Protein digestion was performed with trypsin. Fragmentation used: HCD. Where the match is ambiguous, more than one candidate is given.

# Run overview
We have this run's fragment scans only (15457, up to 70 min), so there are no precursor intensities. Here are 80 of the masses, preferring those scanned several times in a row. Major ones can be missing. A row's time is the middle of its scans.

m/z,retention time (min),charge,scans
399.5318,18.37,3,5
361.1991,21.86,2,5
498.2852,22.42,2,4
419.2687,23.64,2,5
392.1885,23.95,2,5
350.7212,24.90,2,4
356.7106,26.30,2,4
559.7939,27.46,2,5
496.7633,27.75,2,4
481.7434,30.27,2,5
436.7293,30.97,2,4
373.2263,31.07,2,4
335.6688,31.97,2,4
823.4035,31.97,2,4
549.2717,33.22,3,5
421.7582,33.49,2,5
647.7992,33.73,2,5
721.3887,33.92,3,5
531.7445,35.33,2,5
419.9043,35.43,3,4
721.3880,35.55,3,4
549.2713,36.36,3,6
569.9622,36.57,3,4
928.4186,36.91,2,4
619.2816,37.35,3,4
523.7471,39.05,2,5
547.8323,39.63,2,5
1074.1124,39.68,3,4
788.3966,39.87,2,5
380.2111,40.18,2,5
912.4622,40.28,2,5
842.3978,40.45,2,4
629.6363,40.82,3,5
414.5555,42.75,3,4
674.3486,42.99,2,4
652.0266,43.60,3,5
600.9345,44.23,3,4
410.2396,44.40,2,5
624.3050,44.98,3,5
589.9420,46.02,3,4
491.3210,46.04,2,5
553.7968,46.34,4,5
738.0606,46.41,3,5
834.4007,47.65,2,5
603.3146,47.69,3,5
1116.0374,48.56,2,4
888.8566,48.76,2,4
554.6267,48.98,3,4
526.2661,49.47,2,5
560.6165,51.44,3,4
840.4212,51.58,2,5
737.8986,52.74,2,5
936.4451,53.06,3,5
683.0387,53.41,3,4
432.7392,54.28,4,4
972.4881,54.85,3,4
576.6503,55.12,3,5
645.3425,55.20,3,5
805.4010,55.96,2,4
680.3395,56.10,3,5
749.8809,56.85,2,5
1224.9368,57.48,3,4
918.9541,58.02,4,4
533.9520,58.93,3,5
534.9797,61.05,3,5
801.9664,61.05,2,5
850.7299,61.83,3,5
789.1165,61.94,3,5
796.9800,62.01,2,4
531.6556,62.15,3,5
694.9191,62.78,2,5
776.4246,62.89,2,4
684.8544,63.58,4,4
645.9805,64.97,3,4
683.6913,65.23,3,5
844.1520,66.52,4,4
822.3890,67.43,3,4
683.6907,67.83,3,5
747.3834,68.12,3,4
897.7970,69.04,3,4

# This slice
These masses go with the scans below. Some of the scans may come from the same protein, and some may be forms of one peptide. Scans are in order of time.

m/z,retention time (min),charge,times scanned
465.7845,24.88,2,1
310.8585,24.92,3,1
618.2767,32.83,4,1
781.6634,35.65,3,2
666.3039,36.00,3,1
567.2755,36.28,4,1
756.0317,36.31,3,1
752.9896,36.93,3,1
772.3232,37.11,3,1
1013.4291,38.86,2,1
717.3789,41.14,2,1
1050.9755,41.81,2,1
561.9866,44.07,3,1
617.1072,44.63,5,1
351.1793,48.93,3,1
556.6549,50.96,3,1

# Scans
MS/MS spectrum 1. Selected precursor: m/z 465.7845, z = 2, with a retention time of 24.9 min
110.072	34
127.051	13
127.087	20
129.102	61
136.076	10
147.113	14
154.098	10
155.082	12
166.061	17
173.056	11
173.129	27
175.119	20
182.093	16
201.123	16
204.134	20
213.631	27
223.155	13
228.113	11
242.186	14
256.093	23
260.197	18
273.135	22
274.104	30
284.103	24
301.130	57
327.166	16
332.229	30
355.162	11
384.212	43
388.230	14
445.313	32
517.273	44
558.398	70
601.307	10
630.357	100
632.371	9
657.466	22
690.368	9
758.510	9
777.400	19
Assignments: 147.113 [y1 +K] | 204.134 [y2 +G] | 332.229 [y3 +K] | 445.313 [y4 +L] | 558.398 [y5 +L] | 657.466 [y6 +V] | 758.510 [y7 +T] | 173.056 [b2 +GD] | 274.104 [b3 +T] | 129.102 [y1-H2O] | 256.093 [b3-H2O] | 355.162 [b4-H2O]
Putative peptide: GDTVLLKGK
Confidence in the match: 50%
Other possibilities: GDTVLIKGK (50%)
Protein: Transitional endoplasmic reticulum ATPase (VCP, P55072, Homo sapiens)

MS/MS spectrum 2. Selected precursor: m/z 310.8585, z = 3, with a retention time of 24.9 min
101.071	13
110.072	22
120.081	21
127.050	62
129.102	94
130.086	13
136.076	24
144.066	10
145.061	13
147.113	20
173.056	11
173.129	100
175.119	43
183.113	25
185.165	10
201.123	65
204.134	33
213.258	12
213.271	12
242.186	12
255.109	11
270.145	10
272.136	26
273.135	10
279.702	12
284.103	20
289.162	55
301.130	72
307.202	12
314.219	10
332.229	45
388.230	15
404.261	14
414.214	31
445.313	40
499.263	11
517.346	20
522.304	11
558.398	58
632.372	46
Assignments: 147.113 [y1 +K] | 204.134 [y2 +G] | 332.229 [y3 +K] | 445.313 [y4 +L] | 558.398 [y5 +L] | 279.702 [y5²⁺] | 173.056 [b2 +GD] | 129.102 [y1-H2O] | 130.086 [y1-NH3] | 314.219 [y3-H2O] | 145.061 [a2]
Putative peptide: GDTVLLKGK
Confidence in the match: 50%
Other possibilities: GDTVLIKGK (50%)
Protein: Transitional endoplasmic reticulum ATPase (VCP, P55072, Homo sapiens)

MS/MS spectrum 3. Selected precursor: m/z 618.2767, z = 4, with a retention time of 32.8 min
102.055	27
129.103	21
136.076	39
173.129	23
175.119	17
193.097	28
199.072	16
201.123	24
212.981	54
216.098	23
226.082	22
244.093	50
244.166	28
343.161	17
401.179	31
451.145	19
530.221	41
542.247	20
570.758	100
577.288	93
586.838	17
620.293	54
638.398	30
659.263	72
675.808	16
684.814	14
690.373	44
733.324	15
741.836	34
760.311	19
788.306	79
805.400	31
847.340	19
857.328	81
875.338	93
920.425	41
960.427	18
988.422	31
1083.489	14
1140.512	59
Assignments: 577.288 [y5] | 690.373 [y6 +I] | 805.400 [y7 +D] | 920.425 [y8 +D] | 1083.489 [y9 +Y] | 542.247 [y9²⁺] | 1140.512 [y10 +G] | 570.758 [y10²⁺] | 620.293 [y11²⁺ +V] | 684.814 [y12²⁺ +E] | 741.836 [y13²⁺ +N] | 401.179 [b3 +RED] | 530.221 [b4 +E] | 659.263 [b5 +E] | 788.306 [b6 +E] | 875.338 [b7 +S] | 988.422 [b8 +L] | 129.103 [y1-H2O] | 675.808 [y12-H2O²⁺] | 733.324 [y13-NH3²⁺] | 857.328 [b7-H2O] | 760.311 [a6] | 847.340 [a7] | 960.427 [a8] | 173.129 [int. SL-CO] | 201.123 [int. SL] | 216.098 [int. NE-CO] | 226.082 [int. NE-H2O] | 244.093 [int. NE] | 343.161 [int. NEV] | 451.145 [int. GYDD] | 102.055 [imm. E] | 136.076 [imm. Y]
Putative peptide: REDEEESLNEVGYDDIGGC(cam)RK
Confidence in the match: 95%
Other possibilities: nothing close
Protein: Transitional endoplasmic reticulum ATPase (VCP, P55072, Homo sapiens)

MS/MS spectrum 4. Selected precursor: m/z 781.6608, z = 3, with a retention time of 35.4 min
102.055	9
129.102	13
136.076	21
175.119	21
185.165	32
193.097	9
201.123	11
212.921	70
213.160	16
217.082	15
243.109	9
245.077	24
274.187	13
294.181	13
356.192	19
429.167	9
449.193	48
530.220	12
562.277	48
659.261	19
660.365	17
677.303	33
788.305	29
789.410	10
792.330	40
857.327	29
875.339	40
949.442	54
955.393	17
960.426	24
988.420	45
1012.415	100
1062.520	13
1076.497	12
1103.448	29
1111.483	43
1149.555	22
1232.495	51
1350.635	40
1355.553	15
Against scan 3, the neutral mass is about 127.12 Da lighter. Shared peaks include that scan's b4, b5, b6, b7 and b8.
Assignments: 175.119 [y1 +R] | 449.193 [y4 +GGC(cam)] | 562.277 [y5 +I] | 677.303 [y6 +D] | 792.330 [y7 +D] | 955.393 [y8 +Y] | 1012.415 [y9 +G] | 1111.483 [y10 +V] | 1355.553 [y12 +N(deam)E] | 530.220 [b4] | 659.261 [b5 +E] | 788.305 [b6 +E] | 875.339 [b7 +S] | 988.420 [b8 +L] | 1103.448 [b9 +N(deam)] | 1232.495 [b10 +E] | 857.327 [b7-H2O] | 429.167 [b7-H2O²⁺] | 960.426 [a8] | 201.123 [int. SL] | 217.082 [int. ES] | 245.077 [int. ED] | 102.055 [imm. E] | 136.076 [imm. Y]
Putative peptide: REDEEESLN(deam)EVGYDDIGGC(cam)R
Confidence in the match: 99%
Other possibilities: nothing close
Protein: Transitional endoplasmic reticulum ATPase (VCP, P55072, Homo sapiens)

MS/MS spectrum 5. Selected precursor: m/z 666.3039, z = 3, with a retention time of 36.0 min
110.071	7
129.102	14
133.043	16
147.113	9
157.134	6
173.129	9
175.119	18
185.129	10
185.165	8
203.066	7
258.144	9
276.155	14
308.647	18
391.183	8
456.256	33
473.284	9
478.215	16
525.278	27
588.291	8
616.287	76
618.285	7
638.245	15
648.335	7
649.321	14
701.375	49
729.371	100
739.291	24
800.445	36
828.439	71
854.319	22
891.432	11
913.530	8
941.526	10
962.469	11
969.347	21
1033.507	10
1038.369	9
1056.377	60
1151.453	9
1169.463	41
Assignments: 147.113 [y1 +K] | 276.155 [y2 +E] | 391.183 [y3 +D] | 478.215 [y4 +S] | 638.245 [y5 +C(cam)] | 739.291 [y6 +T] | 854.319 [y7 +D] | 969.347 [y8 +D] | 1056.377 [y9 +S] | 1169.463 [y10 +L] | 456.256 [b4] | 616.287 [b5 +C(cam)] | 308.647 [b5²⁺] | 729.371 [b6 +I] | 828.439 [b7 +V] | 941.526 [b8 +L] | 129.102 [y1-H2O] | 258.144 [y2-H2O] | 1038.369 [y9-H2O] | 1151.453 [y10-H2O] | 588.291 [a5] | 701.375 [a6] | 800.445 [a7] | 913.530 [a8] | 203.066 [int. SD] | 133.043 [imm. C(cam)]
Putative peptide: REAVC(cam)IVLSDDTC(cam)SDEK
Confidence in the match: 99%
Other possibilities: nothing close
Protein: Transitional endoplasmic reticulum ATPase (VCP, P55072, Homo sapiens)

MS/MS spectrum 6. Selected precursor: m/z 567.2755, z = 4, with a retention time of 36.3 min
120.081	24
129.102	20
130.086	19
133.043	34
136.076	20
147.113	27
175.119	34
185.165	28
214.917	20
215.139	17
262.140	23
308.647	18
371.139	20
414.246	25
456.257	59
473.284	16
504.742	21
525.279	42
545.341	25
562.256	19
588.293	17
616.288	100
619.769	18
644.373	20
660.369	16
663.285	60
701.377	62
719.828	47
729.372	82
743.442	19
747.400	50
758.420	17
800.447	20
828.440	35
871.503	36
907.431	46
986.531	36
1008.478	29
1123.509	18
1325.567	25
Against scan 5, the neutral mass is about 269.18 Da heavier. Shared peaks include scan 5's b4, b5, b5²⁺, b6 and b7. Shifted by that mass: scan 5's y2 to 545.341 (y4 here), y3 to 660.369 (y5 here), y4 to 747.400 (y6 here), y5 to 907.431 (y7 here), y6 to 1008.478 (y8 here).
Assignments: 175.119 [y1 +R] | 545.341 [y4 +EKI] | 660.369 [y5 +D] | 747.400 [y6 +S] | 907.431 [y7 +C(cam)] | 1008.478 [y8 +T] | 504.742 [y8²⁺] | 1123.509 [y9 +D] | 562.256 [y9²⁺] | 619.769 [y10²⁺ +D] | 1325.567 [y11 +S] | 663.285 [y11²⁺] | 719.828 [y12²⁺ +L] | 456.257 [b4] | 616.288 [b5 +C(cam)] | 308.647 [b5²⁺] | 729.372 [b6 +I] | 828.440 [b7 +V] | 588.293 [a5] | 701.377 [a6] | 800.447 [a7] | 133.043 [imm. C(cam)]
Putative peptide: REAVC(cam)IVLSDDTC(cam)SDEKIR
Confidence in the match: 99%
Other possibilities: nothing close
Protein: Transitional endoplasmic reticulum ATPase (VCP, P55072, Homo sapiens)

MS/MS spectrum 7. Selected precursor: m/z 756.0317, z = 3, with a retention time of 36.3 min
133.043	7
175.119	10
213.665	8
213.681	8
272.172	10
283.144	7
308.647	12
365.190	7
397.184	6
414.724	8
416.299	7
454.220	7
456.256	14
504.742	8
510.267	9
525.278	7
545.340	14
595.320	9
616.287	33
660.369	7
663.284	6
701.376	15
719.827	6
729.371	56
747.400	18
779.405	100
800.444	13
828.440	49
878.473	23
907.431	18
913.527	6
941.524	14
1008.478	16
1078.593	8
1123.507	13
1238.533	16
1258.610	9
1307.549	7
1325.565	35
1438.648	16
The same neutral mass as scan 6, at another charge and at about the same time. The peaks in common include that scan's y6, y7, y8, y8²⁺, y9, y11, y11²⁺ and y12²⁺.
Assignments: 175.119 [y1 +R] | 416.299 [y3 +KI] | 545.340 [y4 +E] | 660.369 [y5 +D] | 747.400 [y6 +S] | 907.431 [y7 +C(cam)] | 454.220 [y7²⁺] | 1008.478 [y8 +T] | 504.742 [y8²⁺] | 1123.507 [y9 +D] | 1238.533 [y10 +D] | 1325.565 [y11 +S] | 663.284 [y11²⁺] | 1438.648 [y12 +L] | 719.827 [y12²⁺] | 456.256 [b4] | 616.287 [b5 +C(cam)] | 308.647 [b5²⁺] | 729.371 [b6 +I] | 365.190 [b6²⁺] | 828.440 [b7 +V] | 414.724 [b7²⁺] | 941.524 [b8 +L] | 1258.610 [b11 +SDD] | 1307.549 [y11-H2O] | 701.376 [a6] | 800.444 [a7] | 913.527 [a8] | 133.043 [imm. C(cam)]
Putative peptide: REAVC(cam)IVLSDDTC(cam)SDEKIR
Confidence in the match: 99%
Other possibilities: nothing close
Protein: Transitional endoplasmic reticulum ATPase (VCP, P55072, Homo sapiens)

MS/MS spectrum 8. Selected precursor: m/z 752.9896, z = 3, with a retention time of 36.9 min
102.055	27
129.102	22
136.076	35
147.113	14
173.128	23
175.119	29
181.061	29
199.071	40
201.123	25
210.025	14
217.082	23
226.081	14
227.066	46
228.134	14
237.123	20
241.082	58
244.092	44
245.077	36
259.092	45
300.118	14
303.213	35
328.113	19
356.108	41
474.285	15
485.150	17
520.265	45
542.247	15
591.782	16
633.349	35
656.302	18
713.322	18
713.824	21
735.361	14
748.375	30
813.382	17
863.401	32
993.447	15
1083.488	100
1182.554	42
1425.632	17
Assignments: 147.113 [y1 +K] | 303.213 [y2 +R] | 520.265 [y5 +GGC] | 633.349 [y6 +I] | 748.375 [y7 +D] | 863.401 [y8 +D] | 1083.488 [y10 +GY] | 542.247 [y10²⁺] | 1182.554 [y11 +V] | 591.782 [y11²⁺] | 656.302 [y12²⁺ +E] | 1425.632 [y13 +N] | 713.322 [y13²⁺] | 813.382 [y15²⁺ +SL] | 245.077 [b2 +ED] | 129.102 [y1-H2O] | 227.066 [b2-H2O] | 356.108 [b3-H2O] | 485.150 [b4-H2O] | 102.055 [a1] | 217.082 [a2] | 173.128 [int. SL-CO] | 201.123 [int. SL] | 226.081 [int. NE-H2O] | 228.134 [int. LN] | 241.082 [int. EE-H2O] | 244.092 [int. NE] | 259.092 [int. EE] | 136.076 [imm. Y] | 713.824 [y13²⁺ 13C]
Putative peptide: EDEEESLNEVGYDDIGGCRK
Confidence in the match: 99%
Other possibilities: nothing close
Protein: Transitional endoplasmic reticulum ATPase (VCP, P55072, Homo sapiens)

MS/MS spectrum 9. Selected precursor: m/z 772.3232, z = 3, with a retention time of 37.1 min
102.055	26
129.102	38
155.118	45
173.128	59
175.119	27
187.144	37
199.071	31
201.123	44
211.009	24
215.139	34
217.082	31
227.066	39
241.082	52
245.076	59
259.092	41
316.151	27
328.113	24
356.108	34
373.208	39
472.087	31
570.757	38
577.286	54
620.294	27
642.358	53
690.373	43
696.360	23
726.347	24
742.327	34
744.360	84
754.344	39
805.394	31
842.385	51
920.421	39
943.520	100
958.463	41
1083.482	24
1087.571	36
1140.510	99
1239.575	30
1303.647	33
Compared with scan 8, the neutral mass is about 58.00 Da heavier. The peaks in common include scan 8's b2. Shifted by that mass, divided by the ion's charge: scan 8's y13²⁺ to 742.327, y15²⁺ to 842.385.
Assignments: 577.286 [y5] | 690.373 [y6 +I] | 805.394 [y7 +D] | 920.421 [y8 +D] | 1083.482 [y9 +Y] | 1140.510 [y10 +G] | 570.757 [y10²⁺] | 1239.575 [y11 +V] | 620.294 [y11²⁺] | 742.327 [y13²⁺ +N(deam)E] | 842.385 [y15²⁺ +SL] | 245.076 [b2 +ED] | 129.102 [y1-H2O] | 227.066 [b2-H2O] | 356.108 [b3-H2O] | 102.055 [a1] | 217.082 [a2] | 173.128 [int. SL-CO] | 201.123 [int. SL] | 241.082 [int. EE-H2O] | 259.092 [int. EE] | 316.151 [int. SLN(deam)]
Putative peptide: EDEEESLN(deam)EVGYDDIGGC(cam)RK
Confidence in the match: 95%
Other possibilities: nothing close
Protein: Transitional endoplasmic reticulum ATPase (VCP, P55072, Homo sapiens)

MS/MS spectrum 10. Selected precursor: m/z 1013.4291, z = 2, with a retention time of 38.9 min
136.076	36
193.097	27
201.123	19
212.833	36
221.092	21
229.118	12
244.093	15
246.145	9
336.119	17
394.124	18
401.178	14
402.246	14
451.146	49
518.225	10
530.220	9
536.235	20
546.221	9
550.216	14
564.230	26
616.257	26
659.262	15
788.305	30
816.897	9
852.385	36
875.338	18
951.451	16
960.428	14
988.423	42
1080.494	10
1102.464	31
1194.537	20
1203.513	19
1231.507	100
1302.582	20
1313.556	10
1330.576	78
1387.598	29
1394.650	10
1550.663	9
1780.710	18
Against scan 3, the neutral mass is about 444.23 Da lighter. The peaks in common include scan 3's b3, b4, b5, b6, b7 and b8. Shifted by that mass: scan 3's y6 to 246.145 (y3 here).
Assignments: 246.145 [y3 +IGG] | 401.178 [b3 +RED] | 530.220 [b4 +E] | 659.262 [b5 +E] | 788.305 [b6 +E] | 875.338 [b7 +S] | 988.423 [b8 +L] | 1102.464 [b9 +N] | 1231.507 [b10 +E] | 616.257 [b10²⁺] | 1330.576 [b11 +V] | 1387.598 [b12 +G] | 1550.663 [b13 +Y] | 1780.710 [b15 +DD] | 1313.556 [b11-NH3] | 960.428 [a8] | 1203.513 [a10] | 1302.582 [a11] | 193.097 [int. GY-CO] | 201.123 [int. SL] | 221.092 [int. GY] | 229.118 [int. EV] | 244.093 [int. NE] | 336.119 [int. GYD] | 394.124 [int. YDD] | 451.146 [int. GYDD] | 136.076 [imm. Y]
Putative peptide: REDEEESLNEVGYDDIGG
Confidence in the match: 99%
Other possibilities: nothing close
Protein: Transitional endoplasmic reticulum ATPase (VCP, P55072, Homo sapiens)

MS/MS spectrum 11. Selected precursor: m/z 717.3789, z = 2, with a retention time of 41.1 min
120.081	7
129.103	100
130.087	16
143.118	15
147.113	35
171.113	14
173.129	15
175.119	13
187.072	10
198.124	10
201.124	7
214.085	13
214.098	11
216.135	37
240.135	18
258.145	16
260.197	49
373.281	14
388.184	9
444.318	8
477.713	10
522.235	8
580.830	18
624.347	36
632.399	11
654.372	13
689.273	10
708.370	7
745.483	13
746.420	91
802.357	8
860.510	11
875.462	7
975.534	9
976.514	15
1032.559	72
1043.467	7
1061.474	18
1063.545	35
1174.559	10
Assignments: 147.113 [y1 +K] | 260.197 [y2 +L] | 373.281 [y3 +I] | 444.318 [y4 +A] | 632.399 [y6 +ST] | 745.483 [y7 +L] | 860.510 [y8 +D] | 975.534 [y9 +D] | 1032.559 [y10 +G] | 580.830 [y11²⁺ +K] | 624.347 [y12²⁺ +S] | 187.072 [b2 +AD] | 689.273 [b7] | 802.357 [b8 +L] | 1061.474 [b11 +STA] | 1174.559 [b12 +I] | 129.103 [y1-H2O] | 130.087 [y1-NH3] | 1043.467 [b11-H2O] | 522.235 [b11-H2O²⁺] | 708.370 [parent-H2O²⁺] | 173.129 [int. LS-CO] | 198.124 [int. SK-H2O] | 201.124 [int. LS] | 216.135 [int. SK] | 388.184 [int. DSKG]
Putative peptide: ADSKGDDLSTAILK
Confidence in the match: 99%
Other possibilities: nothing close
Protein: Transitional endoplasmic reticulum ATPase (VCP, P55072, Homo sapiens)

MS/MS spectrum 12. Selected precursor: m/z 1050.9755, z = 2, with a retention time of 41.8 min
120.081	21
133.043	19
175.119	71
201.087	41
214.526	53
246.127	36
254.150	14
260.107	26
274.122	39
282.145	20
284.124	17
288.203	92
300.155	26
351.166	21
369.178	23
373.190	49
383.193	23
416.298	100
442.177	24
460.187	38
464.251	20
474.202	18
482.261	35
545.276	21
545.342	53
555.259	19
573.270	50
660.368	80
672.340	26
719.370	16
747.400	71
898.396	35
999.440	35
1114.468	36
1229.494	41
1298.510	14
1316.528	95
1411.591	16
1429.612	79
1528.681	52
Compared with scan 6, the neutral mass is about 165.14 Da lighter. Recurring here: that scan's y1, y4, y5 and y6.
Assignments: 175.119 [y1 +R] | 288.203 [y2 +I] | 416.298 [y3 +K] | 545.342 [y4 +E] | 660.368 [y5 +D] | 747.400 [y6 +S] | 898.396 [y7 +C(triox)] | 999.440 [y8 +T] | 1114.468 [y9 +D] | 1229.494 [y10 +D] | 1316.528 [y11 +S] | 1429.612 [y12 +L] | 1528.681 [y13 +V] | 201.087 [b2 +EA] | 300.155 [b3 +V] | 460.187 [b4 +C(cam)] | 573.270 [b5 +I] | 672.340 [b6 +V] | 1298.510 [y11-H2O] | 1411.591 [y12-H2O] | 282.145 [b3-H2O] | 442.177 [b4-H2O] | 555.259 [b5-H2O] | 545.276 [a5] | 246.127 [int. C(cam)I-CO] | 260.107 [int. VC(cam)] | 274.122 [int. C(cam)I] | 373.190 [int. VC(cam)I] | 133.043 [imm. C(cam)]
Putative peptide: EAVC(cam)IVLSDDTC(triox)SDEKIR
Confidence in the match: 90%
Other possibilities: nothing close
Protein: Transitional endoplasmic reticulum ATPase (VCP, P55072, Homo sapiens)

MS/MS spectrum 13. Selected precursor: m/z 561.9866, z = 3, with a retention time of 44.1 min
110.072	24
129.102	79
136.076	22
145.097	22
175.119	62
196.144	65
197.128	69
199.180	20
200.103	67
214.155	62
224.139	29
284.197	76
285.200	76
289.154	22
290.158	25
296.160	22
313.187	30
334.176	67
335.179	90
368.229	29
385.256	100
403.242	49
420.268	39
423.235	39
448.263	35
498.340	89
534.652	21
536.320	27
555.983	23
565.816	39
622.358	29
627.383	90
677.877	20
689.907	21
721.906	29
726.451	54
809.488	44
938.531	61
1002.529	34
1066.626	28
Assignments: 175.119 [y1 +R] | 385.256 [y3 +PL] | 498.340 [y4 +L] | 627.383 [y5 +E] | 726.451 [y6 +V] | 1002.529 [y8 +EM(ox)] | 565.816 [y9²⁺ +K] | 622.358 [y10²⁺ +I] | 721.906 [y12²⁺ +AQ] | 313.187 [b3 +QLA] | 368.229 [y3-NH3] | 809.488 [y7-CH4SO] | 938.531 [y8-CH4SO] | 1066.626 [y9-CH4SO] | 677.877 [y11-NH3²⁺] | 689.907 [y12-CH4SO²⁺] | 224.139 [b2-H2O] | 296.160 [b3-NH3] | 423.235 [b4-H2O] | 536.320 [b5-H2O] | 214.155 [a2] | 555.983 [parent-H2O³⁺] | 200.103 [int. AQ]
Putative peptide: QLAQIKEM(ox)VELPLR
Confidence in the match: 99%
Other possibilities: nothing close
Protein: Transitional endoplasmic reticulum ATPase (VCP, P55072, Homo sapiens)

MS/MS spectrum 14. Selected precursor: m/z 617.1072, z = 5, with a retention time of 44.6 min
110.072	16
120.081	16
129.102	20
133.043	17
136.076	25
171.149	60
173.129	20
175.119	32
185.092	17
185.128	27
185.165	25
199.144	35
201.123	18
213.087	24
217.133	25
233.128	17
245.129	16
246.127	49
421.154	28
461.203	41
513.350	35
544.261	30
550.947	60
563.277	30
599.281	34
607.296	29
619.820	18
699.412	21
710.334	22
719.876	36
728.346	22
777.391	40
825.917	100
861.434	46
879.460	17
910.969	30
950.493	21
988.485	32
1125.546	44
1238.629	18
Assignments: 175.119 [y1 +R] | 513.350 [y4 +PIK] | 699.412 [y6 +GE] | 988.485 [y8 +C(cam)E] | 1125.546 [y9 +H] | 563.277 [y9²⁺] | 1238.629 [y10 +I] | 619.820 [y10²⁺] | 719.876 [y12²⁺ +TV] | 777.391 [y13²⁺ +D] | 825.917 [y14²⁺ +P] | 550.947 [y14³⁺] | 861.434 [y15²⁺ +A] | 910.969 [y16²⁺ +V] | 199.144 [b2 +VV] | 544.261 [b5 +ETD] | 728.346 [b7 +PS] | 710.334 [b7-H2O] | 171.149 [a2] | 173.129 [int. TV-CO] | 185.092 [int. PS] | 201.123 [int. TV] | 213.087 [int. DP] | 421.154 [int. PYC(cam)] | 110.072 [imm. H] | 133.043 [imm. C(cam)] | 136.076 [imm. Y]
Putative peptide: VVETDPSPYC(cam)IVAPDTVIHC(cam)EGEPIKR
Confidence in the match: 99%
Other possibilities: nothing close
Protein: Transitional endoplasmic reticulum ATPase (VCP, P55072, Homo sapiens)

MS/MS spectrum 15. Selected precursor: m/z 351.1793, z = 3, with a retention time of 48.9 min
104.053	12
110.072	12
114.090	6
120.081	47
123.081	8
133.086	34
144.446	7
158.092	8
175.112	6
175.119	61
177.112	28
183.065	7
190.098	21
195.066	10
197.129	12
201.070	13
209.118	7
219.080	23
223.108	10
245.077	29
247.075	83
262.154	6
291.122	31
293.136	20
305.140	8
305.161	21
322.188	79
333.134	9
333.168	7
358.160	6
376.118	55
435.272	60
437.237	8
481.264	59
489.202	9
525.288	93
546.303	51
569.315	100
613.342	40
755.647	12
Assignments: 175.119 [y1 +R] | 322.188 [y2 +F] | 435.272 [y3 +L] | 247.075 [b2 +MD] | 376.118 [b3 +E] | 489.202 [b4 +L] | 158.092 [y1-NH3] | 305.161 [y2-NH3] | 546.303 [y4-NH3] | 219.080 [a2] | 245.077 [int. DE] | 358.160 [int. DEL] | 104.053 [imm. M] | 120.081 [imm. F]
Putative peptide: MDELQLFR
Confidence in the match: 99%
Other possibilities: nothing close
Protein: Transitional endoplasmic reticulum ATPase (VCP, P55072, Homo sapiens)

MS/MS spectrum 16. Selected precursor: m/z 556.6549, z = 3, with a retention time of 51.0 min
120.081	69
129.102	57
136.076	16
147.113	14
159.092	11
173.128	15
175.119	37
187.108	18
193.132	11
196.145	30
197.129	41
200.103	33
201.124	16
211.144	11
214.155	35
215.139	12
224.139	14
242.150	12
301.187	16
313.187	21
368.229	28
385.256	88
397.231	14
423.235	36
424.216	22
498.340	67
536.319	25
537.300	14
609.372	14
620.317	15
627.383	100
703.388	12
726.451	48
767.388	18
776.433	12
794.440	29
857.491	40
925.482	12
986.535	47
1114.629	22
Against scan 13, this peptide measures about 16.00 Da lighter. The peaks in common include scan 13's b3, y1, y3, y4, y5 and y6. Shifted by that mass: that scan's y8 to 986.535.
Assignments: 175.119 [y1 +R] | 385.256 [y3 +PL] | 193.132 [y3²⁺] | 498.340 [y4 +L] | 627.383 [y5 +E] | 726.451 [y6 +V] | 857.491 [y7 +M] | 986.535 [y8 +E] | 1114.629 [y9 +K] | 242.150 [b2 +QL] | 313.187 [b3 +A] | 368.229 [y3-NH3] | 609.372 [y5-H2O] | 224.139 [b2-H2O] | 423.235 [b4-H2O] | 424.216 [b4-NH3] | 536.319 [b5-H2O] | 537.300 [b5-NH3] | 794.440 [b7-NH3] | 397.231 [b7-H2O²⁺] | 925.482 [b8-NH3] | 214.155 [a2] | 200.103 [int. AQ] | 211.144 [int. LP]
Putative peptide: QLAQIKEMVELPLR
Confidence in the match: 99%
Other possibilities: nothing close
Protein: Transitional endoplasmic reticulum ATPase (VCP, P55072, Homo sapiens)

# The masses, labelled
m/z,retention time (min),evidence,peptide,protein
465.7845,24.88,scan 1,GDTVLLKGK (I or L uncertain),VCP
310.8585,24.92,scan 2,GDTVLLKGK (I or L uncertain),VCP
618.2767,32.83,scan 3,REDEEESLNEVGYDDIGGC(cam)RK,VCP
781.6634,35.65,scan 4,REDEEESLN(deam)EVGYDDIGGC(cam)R,VCP
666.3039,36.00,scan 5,REAVC(cam)IVLSDDTC(cam)SDEK,VCP
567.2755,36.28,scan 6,REAVC(cam)IVLSDDTC(cam)SDEKIR,VCP
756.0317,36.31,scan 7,REAVC(cam)IVLSDDTC(cam)SDEKIR,VCP
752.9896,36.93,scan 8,EDEEESLNEVGYDDIGGCRK,VCP
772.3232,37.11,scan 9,EDEEESLN(deam)EVGYDDIGGC(cam)RK,VCP
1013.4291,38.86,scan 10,REDEEESLNEVGYDDIGG,VCP
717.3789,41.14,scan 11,ADSKGDDLSTAILK,VCP
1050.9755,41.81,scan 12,EAVC(cam)IVLSDDTC(triox)SDEKIR,VCP
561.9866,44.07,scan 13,QLAQIKEM(ox)VELPLR,VCP
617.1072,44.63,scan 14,VVETDPSPYC(cam)IVAPDTVIHC(cam)EGEPIKR,VCP
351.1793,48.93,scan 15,MDELQLFR,VCP
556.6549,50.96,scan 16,QLAQIKEMVELPLR,VCP

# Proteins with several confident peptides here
- Scans 1, 2, 3, 4, 5, 6, 7, 8, 9, 10, 11, 12, 13, 14, 15 and 16: 12 peptides of Transitional endoplasmic reticulum ATPase (VCP, P55072, Homo sapiens). These scans cover residues 5-18, 46-62, 65-83 and 165-225 of its 806 residues.